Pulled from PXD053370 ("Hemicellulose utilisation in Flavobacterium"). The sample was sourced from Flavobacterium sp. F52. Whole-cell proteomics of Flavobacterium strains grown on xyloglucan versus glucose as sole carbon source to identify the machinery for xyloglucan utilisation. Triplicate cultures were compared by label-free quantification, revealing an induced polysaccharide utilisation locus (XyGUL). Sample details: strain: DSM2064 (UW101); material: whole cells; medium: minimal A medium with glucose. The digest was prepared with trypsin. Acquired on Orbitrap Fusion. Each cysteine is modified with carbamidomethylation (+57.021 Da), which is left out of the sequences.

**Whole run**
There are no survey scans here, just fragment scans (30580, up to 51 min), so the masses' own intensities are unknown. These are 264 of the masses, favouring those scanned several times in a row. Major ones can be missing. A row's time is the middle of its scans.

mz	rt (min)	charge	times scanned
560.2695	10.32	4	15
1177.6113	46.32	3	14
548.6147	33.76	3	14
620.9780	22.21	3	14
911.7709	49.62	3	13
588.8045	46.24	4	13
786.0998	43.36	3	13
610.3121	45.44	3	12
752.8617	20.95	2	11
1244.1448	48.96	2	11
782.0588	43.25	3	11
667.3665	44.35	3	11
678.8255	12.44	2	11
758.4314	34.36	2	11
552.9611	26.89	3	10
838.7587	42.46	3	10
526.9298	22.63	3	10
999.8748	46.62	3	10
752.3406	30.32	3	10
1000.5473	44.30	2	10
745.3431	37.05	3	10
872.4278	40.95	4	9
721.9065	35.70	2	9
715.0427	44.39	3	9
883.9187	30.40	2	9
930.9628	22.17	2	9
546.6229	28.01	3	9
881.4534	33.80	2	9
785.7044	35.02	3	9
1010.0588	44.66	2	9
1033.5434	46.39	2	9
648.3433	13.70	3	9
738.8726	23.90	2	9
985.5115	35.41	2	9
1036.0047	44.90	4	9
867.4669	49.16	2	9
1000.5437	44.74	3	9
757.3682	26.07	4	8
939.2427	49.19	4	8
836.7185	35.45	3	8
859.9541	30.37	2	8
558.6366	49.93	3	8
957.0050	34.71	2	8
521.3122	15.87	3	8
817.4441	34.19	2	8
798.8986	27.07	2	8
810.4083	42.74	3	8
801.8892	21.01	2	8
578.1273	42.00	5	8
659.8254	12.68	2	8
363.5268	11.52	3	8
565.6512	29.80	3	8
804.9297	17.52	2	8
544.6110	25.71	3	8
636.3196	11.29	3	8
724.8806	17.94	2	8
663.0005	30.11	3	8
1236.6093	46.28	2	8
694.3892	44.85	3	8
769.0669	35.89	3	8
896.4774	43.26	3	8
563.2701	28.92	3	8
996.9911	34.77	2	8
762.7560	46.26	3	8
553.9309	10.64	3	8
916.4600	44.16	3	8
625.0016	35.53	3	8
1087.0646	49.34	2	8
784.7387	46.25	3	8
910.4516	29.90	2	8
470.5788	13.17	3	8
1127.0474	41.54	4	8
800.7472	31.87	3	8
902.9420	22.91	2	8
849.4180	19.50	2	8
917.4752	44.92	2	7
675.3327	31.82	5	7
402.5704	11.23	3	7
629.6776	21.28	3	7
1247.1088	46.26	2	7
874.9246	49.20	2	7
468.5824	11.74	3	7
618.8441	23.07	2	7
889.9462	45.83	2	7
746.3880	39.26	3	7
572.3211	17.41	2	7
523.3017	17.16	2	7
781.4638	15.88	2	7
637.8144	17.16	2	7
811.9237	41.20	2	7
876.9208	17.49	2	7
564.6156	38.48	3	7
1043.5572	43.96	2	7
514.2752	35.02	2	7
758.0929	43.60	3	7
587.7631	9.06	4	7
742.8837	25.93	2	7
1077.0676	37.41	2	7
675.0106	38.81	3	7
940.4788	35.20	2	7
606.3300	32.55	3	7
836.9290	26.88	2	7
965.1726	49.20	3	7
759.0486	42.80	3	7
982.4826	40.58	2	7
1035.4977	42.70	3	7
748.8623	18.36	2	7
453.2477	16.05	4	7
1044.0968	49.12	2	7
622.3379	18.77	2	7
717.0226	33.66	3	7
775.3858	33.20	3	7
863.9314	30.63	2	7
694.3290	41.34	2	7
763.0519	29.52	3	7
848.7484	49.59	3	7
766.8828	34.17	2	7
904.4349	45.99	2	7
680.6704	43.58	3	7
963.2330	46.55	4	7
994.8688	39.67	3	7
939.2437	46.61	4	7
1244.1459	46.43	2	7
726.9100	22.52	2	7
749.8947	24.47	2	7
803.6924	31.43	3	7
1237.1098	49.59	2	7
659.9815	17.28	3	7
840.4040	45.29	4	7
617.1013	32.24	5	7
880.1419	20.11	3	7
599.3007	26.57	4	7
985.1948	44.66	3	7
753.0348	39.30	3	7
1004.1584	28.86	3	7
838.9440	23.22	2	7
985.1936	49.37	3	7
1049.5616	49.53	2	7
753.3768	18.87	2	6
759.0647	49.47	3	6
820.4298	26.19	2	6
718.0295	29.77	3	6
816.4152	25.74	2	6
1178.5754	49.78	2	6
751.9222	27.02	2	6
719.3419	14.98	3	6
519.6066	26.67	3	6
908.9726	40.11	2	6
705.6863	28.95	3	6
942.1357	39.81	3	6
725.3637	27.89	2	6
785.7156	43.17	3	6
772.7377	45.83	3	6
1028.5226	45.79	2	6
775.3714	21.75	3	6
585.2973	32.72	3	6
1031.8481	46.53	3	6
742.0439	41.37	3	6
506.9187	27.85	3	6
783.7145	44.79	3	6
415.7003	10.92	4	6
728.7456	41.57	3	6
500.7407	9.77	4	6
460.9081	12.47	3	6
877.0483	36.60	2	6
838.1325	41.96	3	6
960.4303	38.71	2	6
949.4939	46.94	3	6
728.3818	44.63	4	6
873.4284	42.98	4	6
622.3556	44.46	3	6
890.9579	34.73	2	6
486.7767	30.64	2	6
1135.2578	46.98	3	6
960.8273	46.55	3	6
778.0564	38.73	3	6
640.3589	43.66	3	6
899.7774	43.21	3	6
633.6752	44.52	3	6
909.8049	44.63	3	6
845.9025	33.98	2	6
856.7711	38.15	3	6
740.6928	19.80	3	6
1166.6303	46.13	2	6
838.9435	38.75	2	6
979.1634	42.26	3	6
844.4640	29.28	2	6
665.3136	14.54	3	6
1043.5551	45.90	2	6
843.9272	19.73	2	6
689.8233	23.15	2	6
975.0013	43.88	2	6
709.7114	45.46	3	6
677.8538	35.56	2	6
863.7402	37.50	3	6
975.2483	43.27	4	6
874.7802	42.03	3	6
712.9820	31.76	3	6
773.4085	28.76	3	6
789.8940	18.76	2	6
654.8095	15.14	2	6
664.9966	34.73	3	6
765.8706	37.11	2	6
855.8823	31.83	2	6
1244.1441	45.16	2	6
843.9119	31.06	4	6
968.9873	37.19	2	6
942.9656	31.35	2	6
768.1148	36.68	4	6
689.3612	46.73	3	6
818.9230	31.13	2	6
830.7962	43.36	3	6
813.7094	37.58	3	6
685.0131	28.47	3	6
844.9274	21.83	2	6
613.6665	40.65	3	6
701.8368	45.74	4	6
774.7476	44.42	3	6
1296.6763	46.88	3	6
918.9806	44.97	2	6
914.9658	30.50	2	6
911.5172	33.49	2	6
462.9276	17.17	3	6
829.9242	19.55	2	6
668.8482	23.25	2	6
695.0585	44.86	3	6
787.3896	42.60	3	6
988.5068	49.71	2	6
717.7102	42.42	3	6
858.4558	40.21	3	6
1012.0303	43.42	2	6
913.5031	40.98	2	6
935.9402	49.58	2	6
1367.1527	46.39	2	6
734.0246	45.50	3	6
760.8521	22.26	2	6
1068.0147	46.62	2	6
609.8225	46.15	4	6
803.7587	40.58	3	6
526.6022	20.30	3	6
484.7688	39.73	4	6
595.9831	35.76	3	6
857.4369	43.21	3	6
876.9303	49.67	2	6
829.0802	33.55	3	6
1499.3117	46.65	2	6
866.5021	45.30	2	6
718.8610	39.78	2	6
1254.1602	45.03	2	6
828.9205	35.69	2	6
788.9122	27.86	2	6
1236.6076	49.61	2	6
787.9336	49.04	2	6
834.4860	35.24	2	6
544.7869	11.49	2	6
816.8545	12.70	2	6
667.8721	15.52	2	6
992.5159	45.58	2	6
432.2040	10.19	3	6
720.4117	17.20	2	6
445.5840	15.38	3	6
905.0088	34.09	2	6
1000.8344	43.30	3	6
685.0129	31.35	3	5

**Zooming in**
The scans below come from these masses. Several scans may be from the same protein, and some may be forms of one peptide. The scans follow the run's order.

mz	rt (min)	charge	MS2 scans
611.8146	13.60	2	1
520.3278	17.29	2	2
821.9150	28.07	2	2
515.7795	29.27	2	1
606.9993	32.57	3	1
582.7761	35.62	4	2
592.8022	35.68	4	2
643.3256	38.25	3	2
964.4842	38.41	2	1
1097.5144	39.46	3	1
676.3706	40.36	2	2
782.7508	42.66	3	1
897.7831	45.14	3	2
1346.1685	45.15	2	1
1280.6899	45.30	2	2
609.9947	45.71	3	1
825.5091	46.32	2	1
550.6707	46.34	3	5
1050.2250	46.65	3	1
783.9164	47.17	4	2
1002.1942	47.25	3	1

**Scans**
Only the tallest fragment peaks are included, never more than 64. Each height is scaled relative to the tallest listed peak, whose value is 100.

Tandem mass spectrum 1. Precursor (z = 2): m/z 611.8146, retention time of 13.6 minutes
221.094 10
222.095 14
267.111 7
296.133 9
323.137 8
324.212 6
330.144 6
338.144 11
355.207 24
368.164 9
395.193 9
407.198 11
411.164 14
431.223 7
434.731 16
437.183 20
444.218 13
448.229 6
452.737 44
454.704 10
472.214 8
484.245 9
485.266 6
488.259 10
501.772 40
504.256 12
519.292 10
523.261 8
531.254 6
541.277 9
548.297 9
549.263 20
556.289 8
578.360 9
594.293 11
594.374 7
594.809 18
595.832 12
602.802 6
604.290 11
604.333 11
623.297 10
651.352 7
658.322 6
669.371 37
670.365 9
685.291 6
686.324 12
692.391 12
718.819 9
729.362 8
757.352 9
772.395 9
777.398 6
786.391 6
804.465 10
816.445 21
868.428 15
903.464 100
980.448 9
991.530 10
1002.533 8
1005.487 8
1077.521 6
Leading candidate: GYVSFGKEHAK, probability 0.99
Identified fragments:
b2 221.09
EHA internal 338.14
y3 355.21
b4 407.20
y4 484.25
y9++ 501.77
p-H2O++ 602.80
y6-H2O 651.35
y6 669.37
y7 816.45
b8 868.43
y8 903.46
y9 1002.53
b9 1005.49

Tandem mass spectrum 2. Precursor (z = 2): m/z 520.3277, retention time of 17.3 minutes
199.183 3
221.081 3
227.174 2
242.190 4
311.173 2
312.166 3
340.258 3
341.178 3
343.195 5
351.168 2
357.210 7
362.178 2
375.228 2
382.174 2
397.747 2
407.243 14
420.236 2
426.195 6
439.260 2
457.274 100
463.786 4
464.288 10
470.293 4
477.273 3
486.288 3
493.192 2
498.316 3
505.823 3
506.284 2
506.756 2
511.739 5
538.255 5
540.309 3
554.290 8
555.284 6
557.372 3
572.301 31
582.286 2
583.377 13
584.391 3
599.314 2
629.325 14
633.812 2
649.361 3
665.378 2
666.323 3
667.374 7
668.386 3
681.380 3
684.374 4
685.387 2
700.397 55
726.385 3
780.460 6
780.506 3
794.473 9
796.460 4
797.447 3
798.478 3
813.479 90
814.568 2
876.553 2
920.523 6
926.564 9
Leading candidate: IILKDPNVK, probability 0.99
Identified fragments:
b2 227.17
PNV internal 311.17
b3 340.26
KDP internal 341.18
y3-NH3 343.20
LKD internal 357.21
y7++ 407.24
DPNV internal 426.20
y4 457.27
y8++ 463.79
ILKD internal 470.29
y5-H2O 554.29
y5 572.30
b5 583.38
y6 700.40
b7 794.47
y7-NH3 796.46
y7 813.48
y8 926.56

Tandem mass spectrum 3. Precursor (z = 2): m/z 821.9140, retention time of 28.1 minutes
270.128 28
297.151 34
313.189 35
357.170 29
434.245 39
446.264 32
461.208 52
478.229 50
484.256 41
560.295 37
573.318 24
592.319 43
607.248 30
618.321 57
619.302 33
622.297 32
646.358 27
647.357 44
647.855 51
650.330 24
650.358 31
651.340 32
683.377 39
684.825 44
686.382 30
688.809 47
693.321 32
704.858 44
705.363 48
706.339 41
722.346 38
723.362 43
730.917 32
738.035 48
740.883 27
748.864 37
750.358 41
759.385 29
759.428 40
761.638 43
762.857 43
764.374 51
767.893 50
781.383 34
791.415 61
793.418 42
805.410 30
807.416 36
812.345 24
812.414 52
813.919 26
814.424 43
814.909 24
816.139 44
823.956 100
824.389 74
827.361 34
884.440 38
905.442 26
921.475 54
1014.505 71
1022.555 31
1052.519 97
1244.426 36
Leading candidate: YADKLMVGFTAGQNK, probability 0.99
Identified fragments:
b4-NH3 461.21
b4 478.23
y6 618.32
b12-NH3++ 619.30
y12++ 647.36
y12++ iso1 647.86
y13++ 704.86
y13++ iso1 705.36
b6 722.35
b14++ 748.86
y9 921.48
y10 1052.52

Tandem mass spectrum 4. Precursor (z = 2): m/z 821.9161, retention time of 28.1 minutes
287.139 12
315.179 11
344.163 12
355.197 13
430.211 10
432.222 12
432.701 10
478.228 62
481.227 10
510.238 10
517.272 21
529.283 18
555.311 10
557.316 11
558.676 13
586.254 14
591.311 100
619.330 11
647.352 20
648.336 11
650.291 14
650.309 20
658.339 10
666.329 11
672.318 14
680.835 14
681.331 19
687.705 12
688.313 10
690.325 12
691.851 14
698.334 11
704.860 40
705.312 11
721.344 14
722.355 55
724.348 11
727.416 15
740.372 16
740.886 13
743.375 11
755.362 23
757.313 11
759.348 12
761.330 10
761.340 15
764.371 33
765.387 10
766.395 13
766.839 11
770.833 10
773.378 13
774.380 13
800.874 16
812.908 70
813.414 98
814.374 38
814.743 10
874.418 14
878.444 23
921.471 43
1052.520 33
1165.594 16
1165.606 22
The same precursor as scan 3 and at about the same time. Recurring here: that scan's b4, b6, y9, y10, y12++ and y13++.
Leading candidate: YADKLMVGFTAGQNK, probability 0.99
Identified fragments:
b4 478.23
y5 517.27
b5 591.31
y12++ 647.35
b13++ 691.85
y13++ 704.86
b6 722.36
y14++ 740.37
y7 765.39
p-H2O++ 812.91
p-NH3++ 813.41
b8 878.44
y9 921.47
y10 1052.52
y11 1165.61

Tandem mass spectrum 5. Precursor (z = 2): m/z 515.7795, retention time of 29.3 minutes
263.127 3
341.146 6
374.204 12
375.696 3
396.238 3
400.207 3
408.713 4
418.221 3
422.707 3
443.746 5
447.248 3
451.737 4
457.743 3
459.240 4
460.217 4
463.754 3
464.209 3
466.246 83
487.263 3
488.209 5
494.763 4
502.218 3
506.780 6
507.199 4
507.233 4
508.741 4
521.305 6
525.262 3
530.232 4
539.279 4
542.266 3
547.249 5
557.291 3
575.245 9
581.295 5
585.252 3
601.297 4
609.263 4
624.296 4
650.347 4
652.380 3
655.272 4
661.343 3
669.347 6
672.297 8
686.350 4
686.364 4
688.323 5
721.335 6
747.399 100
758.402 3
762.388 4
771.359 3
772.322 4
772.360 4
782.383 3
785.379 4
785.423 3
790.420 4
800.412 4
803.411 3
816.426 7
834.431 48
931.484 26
Leading candidate: VPSPENFIK, probability 0.99
Identified fragments:
PEN internal 341.15
y6++ 374.20
y7-H2O++ 408.71
y8++ 466.25
PENF internal 488.21
y4 521.31
PENFI internal 601.30
b6 624.30
y5 650.35
PSPENF internal 672.30
y6 747.40
b7 771.36
y7-H2O 816.43
y7 834.43
y8 931.48

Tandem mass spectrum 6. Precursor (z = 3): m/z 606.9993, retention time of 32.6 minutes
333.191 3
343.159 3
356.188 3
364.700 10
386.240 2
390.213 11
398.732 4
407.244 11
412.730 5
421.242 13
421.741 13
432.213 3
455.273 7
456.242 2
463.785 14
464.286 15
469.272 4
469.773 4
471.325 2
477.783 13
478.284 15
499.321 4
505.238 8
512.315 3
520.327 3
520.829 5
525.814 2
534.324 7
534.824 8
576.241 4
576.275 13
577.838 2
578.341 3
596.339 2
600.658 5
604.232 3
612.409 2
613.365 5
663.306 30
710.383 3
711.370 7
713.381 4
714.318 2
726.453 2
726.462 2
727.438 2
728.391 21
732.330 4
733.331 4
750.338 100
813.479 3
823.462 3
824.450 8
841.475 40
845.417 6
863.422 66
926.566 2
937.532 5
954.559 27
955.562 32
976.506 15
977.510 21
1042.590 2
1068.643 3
Leading candidate: unidentified
Some peaks fit a peptide that may have been co-isolated: KKELNDLLLSSADGWK, charge 3, m/z 606.33; its peaks: y2 333.19, b3 386.24, y3 390.21, b4 499.32, y4 505.24, y5 576.28, b5 613.37, y6 663.31, b6 728.39, y7 750.34, b7 841.48, y8 863.42, b8 954.56, y9 976.51

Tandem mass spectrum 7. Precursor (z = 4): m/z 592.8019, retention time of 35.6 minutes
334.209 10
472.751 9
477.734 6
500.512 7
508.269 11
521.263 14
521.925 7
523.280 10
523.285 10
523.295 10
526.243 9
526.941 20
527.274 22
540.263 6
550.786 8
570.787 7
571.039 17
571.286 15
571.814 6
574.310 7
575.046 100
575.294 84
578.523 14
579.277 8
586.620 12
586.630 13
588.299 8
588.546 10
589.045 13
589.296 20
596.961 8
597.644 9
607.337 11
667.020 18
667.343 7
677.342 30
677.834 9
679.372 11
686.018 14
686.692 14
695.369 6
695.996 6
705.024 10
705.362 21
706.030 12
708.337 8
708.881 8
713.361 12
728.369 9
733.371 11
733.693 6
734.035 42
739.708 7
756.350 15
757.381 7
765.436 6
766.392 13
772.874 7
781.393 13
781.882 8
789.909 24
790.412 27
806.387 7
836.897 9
Leading candidate: APSGGPLVQHAVVAMFEAHHQGK, probability 0.99
Identified fragments:
b10++ 472.75
b11++ 508.27
y14+++ 521.26
y22++++ 575.05
y22++++ iso1 575.29
p-H2O++++ 588.30
p-NH3++++ 588.55
y5-NH3 589.30
y16+++ 596.96
b13++ 607.34
y18+++ 667.02
y6 677.34
b8 679.37
y19+++ 686.02
y20+++ 705.02
y20+++ iso1 705.36
y21+++ 734.04
y22+++ 766.39
y14-NH3++ 772.87
y14++ 781.39
b9-NH3 790.41
y7 806.39
y15-NH3++ 836.90

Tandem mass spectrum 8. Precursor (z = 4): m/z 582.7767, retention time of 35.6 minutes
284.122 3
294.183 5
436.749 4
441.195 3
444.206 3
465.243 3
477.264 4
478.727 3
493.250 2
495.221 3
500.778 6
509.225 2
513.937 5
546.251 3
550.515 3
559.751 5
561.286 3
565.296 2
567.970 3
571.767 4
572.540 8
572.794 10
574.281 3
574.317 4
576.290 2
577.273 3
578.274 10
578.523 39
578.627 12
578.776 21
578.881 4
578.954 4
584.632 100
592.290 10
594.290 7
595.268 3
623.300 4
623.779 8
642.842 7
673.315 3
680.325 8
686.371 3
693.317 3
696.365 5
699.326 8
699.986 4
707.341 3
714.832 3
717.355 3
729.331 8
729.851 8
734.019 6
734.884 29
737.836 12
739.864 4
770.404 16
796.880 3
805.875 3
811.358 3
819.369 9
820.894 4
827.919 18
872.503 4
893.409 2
Leading candidate: EGDLKEFWHFGQYVDKDSK, probability 0.90
Identified fragments:
y4 477.26
y18++++ 550.52
b9++ 571.77
y5-H2O 574.28
p-H2O++++ 578.27
p-NH3++++ 578.52
p-NH3++++ iso1 578.78
y5 592.29
b12++ 737.84
b13++ 819.37
y14++ 893.41

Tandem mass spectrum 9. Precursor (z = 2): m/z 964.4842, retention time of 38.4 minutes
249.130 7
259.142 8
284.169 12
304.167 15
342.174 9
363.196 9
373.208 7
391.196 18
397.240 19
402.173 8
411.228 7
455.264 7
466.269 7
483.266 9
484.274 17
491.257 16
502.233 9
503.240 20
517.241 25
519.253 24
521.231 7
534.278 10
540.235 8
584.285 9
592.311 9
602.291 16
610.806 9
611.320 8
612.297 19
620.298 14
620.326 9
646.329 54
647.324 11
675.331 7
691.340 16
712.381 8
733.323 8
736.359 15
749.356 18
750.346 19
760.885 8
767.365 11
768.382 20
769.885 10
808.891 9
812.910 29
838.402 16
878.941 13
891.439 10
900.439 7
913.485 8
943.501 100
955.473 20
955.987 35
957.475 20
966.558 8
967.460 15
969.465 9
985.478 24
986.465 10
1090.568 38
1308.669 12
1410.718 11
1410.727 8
Leading candidate: FGVSQTFAFPTVYAHQK, probability 0.99
Identified fragments:
b3 304.17
b4 391.20
y4 483.27
a5 491.26
b5-NH3 502.23
b5 519.25
a6 592.31
b6-H2O 602.29
b6 620.30
y5 646.33
b7-H2O 749.36
b7-NH3 750.35
y13-NH3++ 760.89
b7 767.37
y14++ 812.91
b8 838.40
b16++ 891.44
y8 943.50
p-H2O++ 955.47
p-NH3++ 955.99
a9 957.48
b9-H2O 967.46
b9 985.48
y9 1090.57
y11 1308.67

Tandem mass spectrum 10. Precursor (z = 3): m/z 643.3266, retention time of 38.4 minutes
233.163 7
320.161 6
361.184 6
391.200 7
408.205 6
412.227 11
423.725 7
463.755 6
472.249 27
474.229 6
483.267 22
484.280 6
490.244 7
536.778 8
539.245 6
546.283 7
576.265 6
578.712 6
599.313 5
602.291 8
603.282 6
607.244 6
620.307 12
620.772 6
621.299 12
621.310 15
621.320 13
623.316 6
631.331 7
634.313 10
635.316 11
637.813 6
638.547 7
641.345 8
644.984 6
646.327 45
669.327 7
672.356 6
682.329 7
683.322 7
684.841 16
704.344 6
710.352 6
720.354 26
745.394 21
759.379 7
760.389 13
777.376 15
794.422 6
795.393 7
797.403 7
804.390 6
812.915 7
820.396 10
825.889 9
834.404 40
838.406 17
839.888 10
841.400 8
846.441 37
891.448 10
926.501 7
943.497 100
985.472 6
The same neutral mass as scan 9, in a different charge state and at about the same time. Recurring here: that scan's b4, b6, b8, b9, y4, y5, y8 and y14++.
Leading candidate: FGVSQTFAFPTVYAHQK, probability 0.99
Identified fragments:
TFA internal 320.16
b4 391.20
y3 412.23
y7++ 423.73
y8++ 472.25
y4 483.27
y9-H2O++ 536.78
b6-H2O 602.29
b6-NH3 603.28
b6 620.31
y5 646.33
y6 745.39
y13-H2O++ 760.39
y14-NH3++ 804.39
y14++ 812.92
b8-H2O 820.40
b8 838.41
y7 846.44
y8 943.50
b9 985.47

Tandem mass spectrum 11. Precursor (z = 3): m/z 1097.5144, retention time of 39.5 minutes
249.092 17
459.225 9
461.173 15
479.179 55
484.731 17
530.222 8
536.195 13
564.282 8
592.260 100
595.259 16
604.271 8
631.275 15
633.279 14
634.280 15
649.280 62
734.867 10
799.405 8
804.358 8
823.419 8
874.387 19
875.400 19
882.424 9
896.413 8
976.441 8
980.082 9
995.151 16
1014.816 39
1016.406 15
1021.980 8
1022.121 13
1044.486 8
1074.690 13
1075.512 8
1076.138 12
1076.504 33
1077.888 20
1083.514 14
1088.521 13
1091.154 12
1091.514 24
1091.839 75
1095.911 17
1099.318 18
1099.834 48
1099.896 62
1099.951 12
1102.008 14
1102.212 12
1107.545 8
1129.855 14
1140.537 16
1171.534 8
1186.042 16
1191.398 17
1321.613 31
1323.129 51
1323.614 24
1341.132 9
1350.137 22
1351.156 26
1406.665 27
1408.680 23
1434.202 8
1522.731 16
Leading candidate: no confident match

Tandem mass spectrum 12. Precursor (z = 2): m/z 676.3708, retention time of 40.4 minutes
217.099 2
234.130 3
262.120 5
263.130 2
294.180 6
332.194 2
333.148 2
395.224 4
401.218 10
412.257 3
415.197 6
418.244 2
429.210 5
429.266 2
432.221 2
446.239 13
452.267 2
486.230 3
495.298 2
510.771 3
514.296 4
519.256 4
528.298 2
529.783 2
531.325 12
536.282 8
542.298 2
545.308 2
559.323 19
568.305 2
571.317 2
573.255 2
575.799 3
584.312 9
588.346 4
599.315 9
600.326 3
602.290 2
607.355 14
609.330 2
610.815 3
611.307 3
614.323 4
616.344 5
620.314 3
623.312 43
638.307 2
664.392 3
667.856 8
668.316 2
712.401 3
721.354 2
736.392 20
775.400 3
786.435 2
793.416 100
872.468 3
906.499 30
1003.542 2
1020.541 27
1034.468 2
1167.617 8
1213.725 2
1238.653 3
Leading candidate: IAFNLGLSGNAFK, probability 0.99
Identified fragments:
FN internal 262.12
y2 294.18
b3 332.19
a4 418.24
b4-NH3 429.21
FNLG internal 432.22
b4 446.24
y10++ 510.77
y5-NH3 519.26
a5 531.33
y5 536.28
b5-NH3 542.30
b5 559.32
y11-NH3++ 575.80
y11++ 584.31
a6 588.35
b6-NH3 599.32
y12-H2O++ 610.82
y12-NH3++ 611.31
b6 616.34
y6 623.31
p-NH3++ 667.86
b7-NH3 712.40
y7 736.39
y8-H2O 775.40
y8 793.42
y9 906.50
y10 1020.54
y11 1167.62
y12 1238.65

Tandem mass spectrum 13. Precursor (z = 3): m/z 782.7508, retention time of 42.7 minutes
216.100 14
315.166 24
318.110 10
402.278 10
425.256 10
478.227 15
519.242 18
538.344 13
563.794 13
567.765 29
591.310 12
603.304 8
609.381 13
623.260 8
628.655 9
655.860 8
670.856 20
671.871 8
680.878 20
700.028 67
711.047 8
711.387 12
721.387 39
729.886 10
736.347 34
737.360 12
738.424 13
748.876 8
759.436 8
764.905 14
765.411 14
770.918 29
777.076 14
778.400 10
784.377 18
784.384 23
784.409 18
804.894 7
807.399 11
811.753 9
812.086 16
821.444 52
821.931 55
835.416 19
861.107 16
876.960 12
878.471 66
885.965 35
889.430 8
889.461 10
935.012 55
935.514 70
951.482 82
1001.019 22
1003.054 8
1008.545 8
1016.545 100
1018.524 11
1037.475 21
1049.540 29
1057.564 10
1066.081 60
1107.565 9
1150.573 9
Leading candidate: SQVYILNAFTKDDLEALLHR, probability 0.99
Identified fragments:
b2 216.10
b3 315.17
y3 425.26
b4 478.23
y4 538.34
b5 591.31
y5 609.38
y11++ 655.86
y6 738.42
y13++ 764.91
y13++ iso1 765.41
p-NH3+++ 777.08
y14++ 821.93
y15++ 878.47
y16++ 935.01
y16++ iso1 935.51
y17++ 1016.55
b9-H2O 1018.52
y18-NH3++ 1057.56
y18++ 1066.08

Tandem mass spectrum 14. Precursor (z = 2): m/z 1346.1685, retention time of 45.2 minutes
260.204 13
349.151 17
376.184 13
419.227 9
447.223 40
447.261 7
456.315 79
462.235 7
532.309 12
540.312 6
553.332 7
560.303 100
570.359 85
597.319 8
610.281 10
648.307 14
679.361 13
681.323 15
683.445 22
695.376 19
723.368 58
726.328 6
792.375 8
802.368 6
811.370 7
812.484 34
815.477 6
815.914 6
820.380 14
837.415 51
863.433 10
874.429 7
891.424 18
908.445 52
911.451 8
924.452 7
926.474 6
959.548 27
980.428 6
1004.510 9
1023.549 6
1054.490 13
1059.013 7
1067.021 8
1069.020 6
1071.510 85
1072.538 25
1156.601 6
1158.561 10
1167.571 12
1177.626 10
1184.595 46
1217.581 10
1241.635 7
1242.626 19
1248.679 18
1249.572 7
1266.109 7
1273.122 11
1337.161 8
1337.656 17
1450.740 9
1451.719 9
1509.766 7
Leading candidate: FIDALYNAYIGSDASMFEINPVLK, probability 0.99
Identified fragments:
YNA internal 349.15
b3 376.18
a4 419.23
b4 447.22
y4 456.32
ALYN internal 462.24
a5 532.31
y5-NH3 553.33
b5 560.30
y5 570.36
y6 683.45
a6 695.38
b6 723.37
y7 812.48
b7-NH3 820.38
b7 837.42
b8-NH3 891.42
b8 908.45
y8 959.55
b9-NH3 1054.49
b9 1071.51
a10 1156.60
y21++ 1158.56
b10-NH3 1167.57
y10 1177.63
b10 1184.60
b11 1241.64
y11 1248.68
p-H2O++ 1337.16
p-NH3++ 1337.66
y13 1450.74

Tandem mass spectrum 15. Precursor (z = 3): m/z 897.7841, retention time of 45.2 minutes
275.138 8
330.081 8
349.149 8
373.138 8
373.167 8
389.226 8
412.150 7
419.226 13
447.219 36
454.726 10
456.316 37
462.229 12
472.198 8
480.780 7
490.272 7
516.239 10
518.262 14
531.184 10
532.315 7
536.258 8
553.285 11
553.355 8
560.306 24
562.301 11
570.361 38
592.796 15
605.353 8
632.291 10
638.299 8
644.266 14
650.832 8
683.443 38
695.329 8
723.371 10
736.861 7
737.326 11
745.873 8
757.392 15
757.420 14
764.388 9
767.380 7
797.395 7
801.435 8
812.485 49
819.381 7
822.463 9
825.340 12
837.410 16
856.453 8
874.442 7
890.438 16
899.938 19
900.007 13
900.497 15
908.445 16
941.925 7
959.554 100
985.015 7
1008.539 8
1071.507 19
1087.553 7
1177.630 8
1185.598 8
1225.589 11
The same neutral mass as scan 14, in a different charge state and at about the same time. Shared peaks include that scan's b8, b9, y4, y5, y6, y7, y8 and y10.
Leading candidate: FIDALYNAYIGSDASMFEINPVLK, probability 0.99
Identified fragments:
YNA internal 349.15
a4 419.23
b4 447.22
y4 456.32
a5 532.32
b5 560.31
y5 570.36
y6 683.44
b6 723.37
y7 812.49
b7 837.41
b8-H2O 890.44
b8 908.45
y8 959.55
b9 1071.51
y10 1177.63

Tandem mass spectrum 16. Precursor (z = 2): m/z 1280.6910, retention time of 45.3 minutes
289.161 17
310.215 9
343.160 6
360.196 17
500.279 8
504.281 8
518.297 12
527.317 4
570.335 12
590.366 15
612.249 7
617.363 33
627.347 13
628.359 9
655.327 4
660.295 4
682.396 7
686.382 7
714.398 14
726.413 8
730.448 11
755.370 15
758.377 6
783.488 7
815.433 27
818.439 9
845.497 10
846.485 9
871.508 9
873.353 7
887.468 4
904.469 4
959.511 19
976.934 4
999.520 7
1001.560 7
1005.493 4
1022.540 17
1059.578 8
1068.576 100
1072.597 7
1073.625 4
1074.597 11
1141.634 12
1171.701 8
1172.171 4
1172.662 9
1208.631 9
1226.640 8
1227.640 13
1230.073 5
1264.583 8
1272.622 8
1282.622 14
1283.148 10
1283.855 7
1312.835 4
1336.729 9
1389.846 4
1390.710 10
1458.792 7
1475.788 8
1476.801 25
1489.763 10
Leading candidate: GYIAIVLDNIVYSAPGVTSGPIAGGR, probability 0.99
Identified fragments:
y3 289.16
LDN internal 343.16
y4 360.20
b5-H2O 500.28
b5 518.30
y6 570.34
b6 617.36
y7 627.35
y8 714.40
b7 730.45
y9 815.43
b9 959.51
y12 1068.58
b10 1072.60
y14-H2O 1208.63
y14 1226.64
b14-NH3 1475.79

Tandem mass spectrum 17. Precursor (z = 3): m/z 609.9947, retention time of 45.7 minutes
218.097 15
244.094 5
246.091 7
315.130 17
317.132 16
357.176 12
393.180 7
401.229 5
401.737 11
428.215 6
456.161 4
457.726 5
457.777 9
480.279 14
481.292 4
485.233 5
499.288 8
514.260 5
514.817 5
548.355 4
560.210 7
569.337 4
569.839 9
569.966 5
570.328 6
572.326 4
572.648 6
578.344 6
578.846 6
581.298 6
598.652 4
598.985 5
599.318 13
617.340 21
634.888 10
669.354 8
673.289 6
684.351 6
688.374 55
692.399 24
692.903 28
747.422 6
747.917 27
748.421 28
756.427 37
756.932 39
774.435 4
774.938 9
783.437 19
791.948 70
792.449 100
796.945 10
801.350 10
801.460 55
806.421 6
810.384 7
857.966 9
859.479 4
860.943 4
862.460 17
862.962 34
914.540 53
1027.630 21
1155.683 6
Leading candidate: NMAQDIQLLIAHLGYK, probability 0.99
Identified fragments:
a2 218.10
QD internal 244.09
b2 246.09
AQD internal 315.13
b3 317.13
QDI internal 357.18
y7++ 401.23
AQDI internal 428.22
y8++ 457.78
y4 480.28
QDIQ internal 485.23
b5 560.21
y10-NH3++ 569.84
y10++ 578.34
y10++ iso1 578.85
y5 617.34
y11++ 634.89
b6 673.29
y6 688.37
y12++ 692.40
y12++ iso1 692.90
y13-H2O++ 747.42
y13-NH3++ 747.92
y13-NH3++ iso1 748.42
y13++ 756.43
y13++ iso1 756.93
y14-NH3++ 783.44
y14++ 791.95
y14++ iso1 792.45
b7 801.35
y7 801.46
y8 914.54
y9 1027.63
y10 1155.68

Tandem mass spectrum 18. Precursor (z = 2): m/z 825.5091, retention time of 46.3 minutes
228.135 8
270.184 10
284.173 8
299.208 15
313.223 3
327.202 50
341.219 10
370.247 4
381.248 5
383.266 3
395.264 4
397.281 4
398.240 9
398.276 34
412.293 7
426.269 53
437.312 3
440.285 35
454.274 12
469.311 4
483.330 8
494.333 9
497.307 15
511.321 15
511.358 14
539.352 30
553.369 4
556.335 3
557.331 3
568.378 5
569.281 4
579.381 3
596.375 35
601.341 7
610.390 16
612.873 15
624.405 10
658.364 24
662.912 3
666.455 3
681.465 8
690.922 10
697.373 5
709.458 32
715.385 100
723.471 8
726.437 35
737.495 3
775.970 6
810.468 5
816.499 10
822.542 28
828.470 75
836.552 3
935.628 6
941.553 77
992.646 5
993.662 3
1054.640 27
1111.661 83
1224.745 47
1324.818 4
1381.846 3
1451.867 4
Leading candidate: VVAGVLGILLGGFGIHK, probability 0.99
Identified fragments:
VAG internal 228.14
b3 270.18
y2 284.17
a4 299.21
b4 327.20
AGVL internal 341.22
VLGI internal 383.27
LGIL internal 397.28
a5 398.28
b5 426.27
y4 454.27
a6 511.36
b6 539.35
y11++ 556.34
a7 568.38
b7 596.38
y5 601.34
y12++ 612.87
y6 658.36
a8 681.47
y14++ 690.92
b8 709.46
y7 715.39
y15++ 726.44
y16++ 775.97
p-H2O++ 816.50
b9 822.54
y8 828.47
b10 935.63
y9 941.55
b11 992.65
y10 1054.64
y11 1111.66
y12 1224.75
y15 1451.87

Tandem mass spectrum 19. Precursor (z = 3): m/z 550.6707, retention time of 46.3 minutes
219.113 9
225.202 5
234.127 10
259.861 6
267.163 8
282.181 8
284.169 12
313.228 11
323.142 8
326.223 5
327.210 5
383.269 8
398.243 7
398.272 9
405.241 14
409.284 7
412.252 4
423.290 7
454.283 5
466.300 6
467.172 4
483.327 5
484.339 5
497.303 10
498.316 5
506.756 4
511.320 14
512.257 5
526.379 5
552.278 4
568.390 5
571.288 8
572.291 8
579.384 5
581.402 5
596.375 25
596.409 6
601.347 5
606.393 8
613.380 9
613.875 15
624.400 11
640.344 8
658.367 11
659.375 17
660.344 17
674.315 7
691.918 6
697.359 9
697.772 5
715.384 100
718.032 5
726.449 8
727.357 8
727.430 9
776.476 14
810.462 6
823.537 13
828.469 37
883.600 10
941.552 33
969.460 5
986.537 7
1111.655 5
Same neutral mass as scan 18, at another charge and at about the same time. Shared peaks include scan 18's y4, y5, y6, y7, y8, y9, y11 and y15++.
Leading candidate: VVAGVLGILLGGFGIHK, probability 0.99
Identified fragments:
y2 284.17
y4 454.28
b7 596.38
y5 601.35
y6 658.37
y7 715.38
y15++ 726.45
y8 828.47
y9 941.55
y11 1111.66

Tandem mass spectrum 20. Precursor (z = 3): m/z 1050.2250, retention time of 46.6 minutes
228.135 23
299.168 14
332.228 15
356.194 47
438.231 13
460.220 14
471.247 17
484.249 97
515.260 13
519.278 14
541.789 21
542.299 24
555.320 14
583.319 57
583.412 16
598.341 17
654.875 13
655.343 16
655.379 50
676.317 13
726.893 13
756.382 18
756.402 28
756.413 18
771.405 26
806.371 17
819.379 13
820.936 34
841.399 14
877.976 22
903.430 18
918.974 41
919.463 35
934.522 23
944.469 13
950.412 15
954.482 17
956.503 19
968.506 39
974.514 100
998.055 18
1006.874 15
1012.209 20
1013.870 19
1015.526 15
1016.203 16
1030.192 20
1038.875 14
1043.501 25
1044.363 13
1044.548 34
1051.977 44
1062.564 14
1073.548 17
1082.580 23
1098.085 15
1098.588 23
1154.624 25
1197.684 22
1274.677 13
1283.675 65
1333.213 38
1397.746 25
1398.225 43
Leading candidate: NLQQVEELAEQIIGM(ox)QLITPQTPPEGKK, probability 0.99
Identified fragments:
b2 228.14
y3 332.23
b3 356.19
b4 484.25
y10++ 541.79
a5 555.32
b5 583.32
y11++ 598.34
y12++ 654.88
y6 655.38
y7 756.41
y15++ 820.94
b7 841.40
b8 954.48
y26+++ 974.51
y18++ 998.06
y27+++ 1012.21
p-NH3+++ 1044.55
y19++ 1062.56
y10 1082.58
y20++ 1098.09
y20++ iso1 1098.59
y21++ 1154.62
y23-H2O++ 1274.68
y23++ 1283.68
y24++ 1333.21

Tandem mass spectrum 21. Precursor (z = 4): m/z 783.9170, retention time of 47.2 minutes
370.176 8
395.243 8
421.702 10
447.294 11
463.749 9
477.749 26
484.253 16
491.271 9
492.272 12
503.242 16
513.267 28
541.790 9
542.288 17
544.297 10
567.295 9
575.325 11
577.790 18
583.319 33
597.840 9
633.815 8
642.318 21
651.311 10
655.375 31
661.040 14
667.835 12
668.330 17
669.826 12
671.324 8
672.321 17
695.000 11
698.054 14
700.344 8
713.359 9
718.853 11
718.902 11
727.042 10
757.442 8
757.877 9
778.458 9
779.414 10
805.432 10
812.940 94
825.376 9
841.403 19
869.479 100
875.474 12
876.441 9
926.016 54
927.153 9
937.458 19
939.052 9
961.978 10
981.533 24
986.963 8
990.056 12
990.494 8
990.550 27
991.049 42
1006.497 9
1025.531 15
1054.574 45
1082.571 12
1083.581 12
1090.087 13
Compared with scan 20, this peptide measures about 16.01 Da lighter. The peaks in common include that scan's b4, b5, b7, y6, y10 and y10++. Shifted by that mass, divided by the ion's charge: scan 20's y15++ to 812.94, y18++ to 990.06, y19++ to 1054.57, y20++ to 1090.09.
Leading candidate: NLQQVEELAEQIIGMQLITPQTPPEGKK, probability 0.90
Identified fragments:
b4 484.25
y9++ 491.27
y10++ 541.79
y15+++ 542.29
b5 583.32
y6 655.38
y13++ 718.90
p-H2O++++ 779.41
y15++ 812.94
b7 841.40
y16++ 869.48
y17++ 926.02
b8-NH3 937.46
y9 981.53
y18++ 990.06
y18++ iso1 990.55
y18++ iso2 991.05
b9 1025.53
y19++ 1054.57
y10 1082.57
y10 iso1 1083.58
y20++ 1090.09

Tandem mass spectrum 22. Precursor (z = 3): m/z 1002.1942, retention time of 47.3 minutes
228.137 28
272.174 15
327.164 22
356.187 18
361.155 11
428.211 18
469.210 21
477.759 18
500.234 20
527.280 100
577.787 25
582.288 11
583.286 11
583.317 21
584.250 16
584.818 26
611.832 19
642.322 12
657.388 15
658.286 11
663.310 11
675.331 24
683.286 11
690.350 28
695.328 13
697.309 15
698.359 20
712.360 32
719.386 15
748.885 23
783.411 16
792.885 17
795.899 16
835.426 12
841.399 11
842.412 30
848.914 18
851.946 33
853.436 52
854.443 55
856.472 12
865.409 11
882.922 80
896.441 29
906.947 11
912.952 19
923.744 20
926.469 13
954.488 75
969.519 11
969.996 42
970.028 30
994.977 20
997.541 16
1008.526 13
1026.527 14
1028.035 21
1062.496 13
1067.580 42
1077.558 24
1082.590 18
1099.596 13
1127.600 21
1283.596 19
Against scan 21, this peptide measures about 128.08 Da lighter. Recurring here: scan 21's b5 and b7. Moved by the same mass, divided by the ion's charge: that scan's y9 to 853.44 (y8 here), y15++ to 748.89 (y14++ here).
Leading candidate: NLQQVEELAEQIIGMQLITPQTPPEGK, probability 0.90
Identified fragments:
b2 228.14
TPQ internal 327.16
b3 356.19
TPQT internal 428.21
y5 527.28
b5 583.32
b6-NH3 695.33
b6 712.36
y14++ 748.89
y8-H2O 835.43
b7 841.40
y8 853.44
y8 iso1 854.44
b8 954.49
y10 1067.58
y20++ 1082.59

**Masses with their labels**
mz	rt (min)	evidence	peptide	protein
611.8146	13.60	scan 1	GYVSFGKEHAK	2OG-Fe(II) oxygenase (A0A444VYT6)
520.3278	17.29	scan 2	IILKDPNVK	sucC
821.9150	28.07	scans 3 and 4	YADKLMVGFTAGQNK	-
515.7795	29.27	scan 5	VPSPENFIK	-
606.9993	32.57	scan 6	unlabelled	-
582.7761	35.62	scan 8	EGDLKEFWHFGQYVDKDSK	2OG-Fe(II) oxygenase (A0A444VYT6)
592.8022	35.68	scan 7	APSGGPLVQHAVVAMFEAHHQGK	allB
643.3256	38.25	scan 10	FGVSQTFAFPTVYAHQK	-
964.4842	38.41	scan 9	FGVSQTFAFPTVYAHQK	-
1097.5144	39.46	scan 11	unlabelled	-
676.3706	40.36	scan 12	IAFNLGLSGNAFK	sucC
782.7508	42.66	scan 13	SQVYILNAFTKDDLEALLHR	-
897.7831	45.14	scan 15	FIDALYNAYIGSDASMFEINPVLK	sucC
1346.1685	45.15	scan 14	FIDALYNAYIGSDASMFEINPVLK	sucC
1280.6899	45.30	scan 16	GYIAIVLDNIVYSAPGVTSGPIAGGR	-
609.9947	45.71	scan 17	NMAQDIQLLIAHLGYK	-
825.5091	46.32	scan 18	VVAGVLGILLGGFGIHK	-
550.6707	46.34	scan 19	VVAGVLGILLGGFGIHK	-
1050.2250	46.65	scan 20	NLQQVEELAEQIIGM(ox)QLITPQTPPEGKK	sucC
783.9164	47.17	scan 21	NLQQVEELAEQIIGMQLITPQTPPEGKK	sucC
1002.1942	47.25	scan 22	NLQQVEELAEQIIGMQLITPQTPPEGK	sucC

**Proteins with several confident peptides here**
- Scans 1 and 8: 2 peptides of 2OG-Fe(II) oxygenase (NU08_2252, A0A444VYT6, Flavobacterium anhuiense). These scans cover residues 80-90 and 94-112 of its 316 residues.
- Scans 2, 12, 14, 15, 20, 21 and 22: 5 peptides of Succinate--CoA ligase [ADP-forming] subunit beta (sucC, A0AAC9CYZ6, Flavobacterium anhuiense). These scans cover residues 99-126, 202-214, 219-242 and 343-351 of its 427 residues.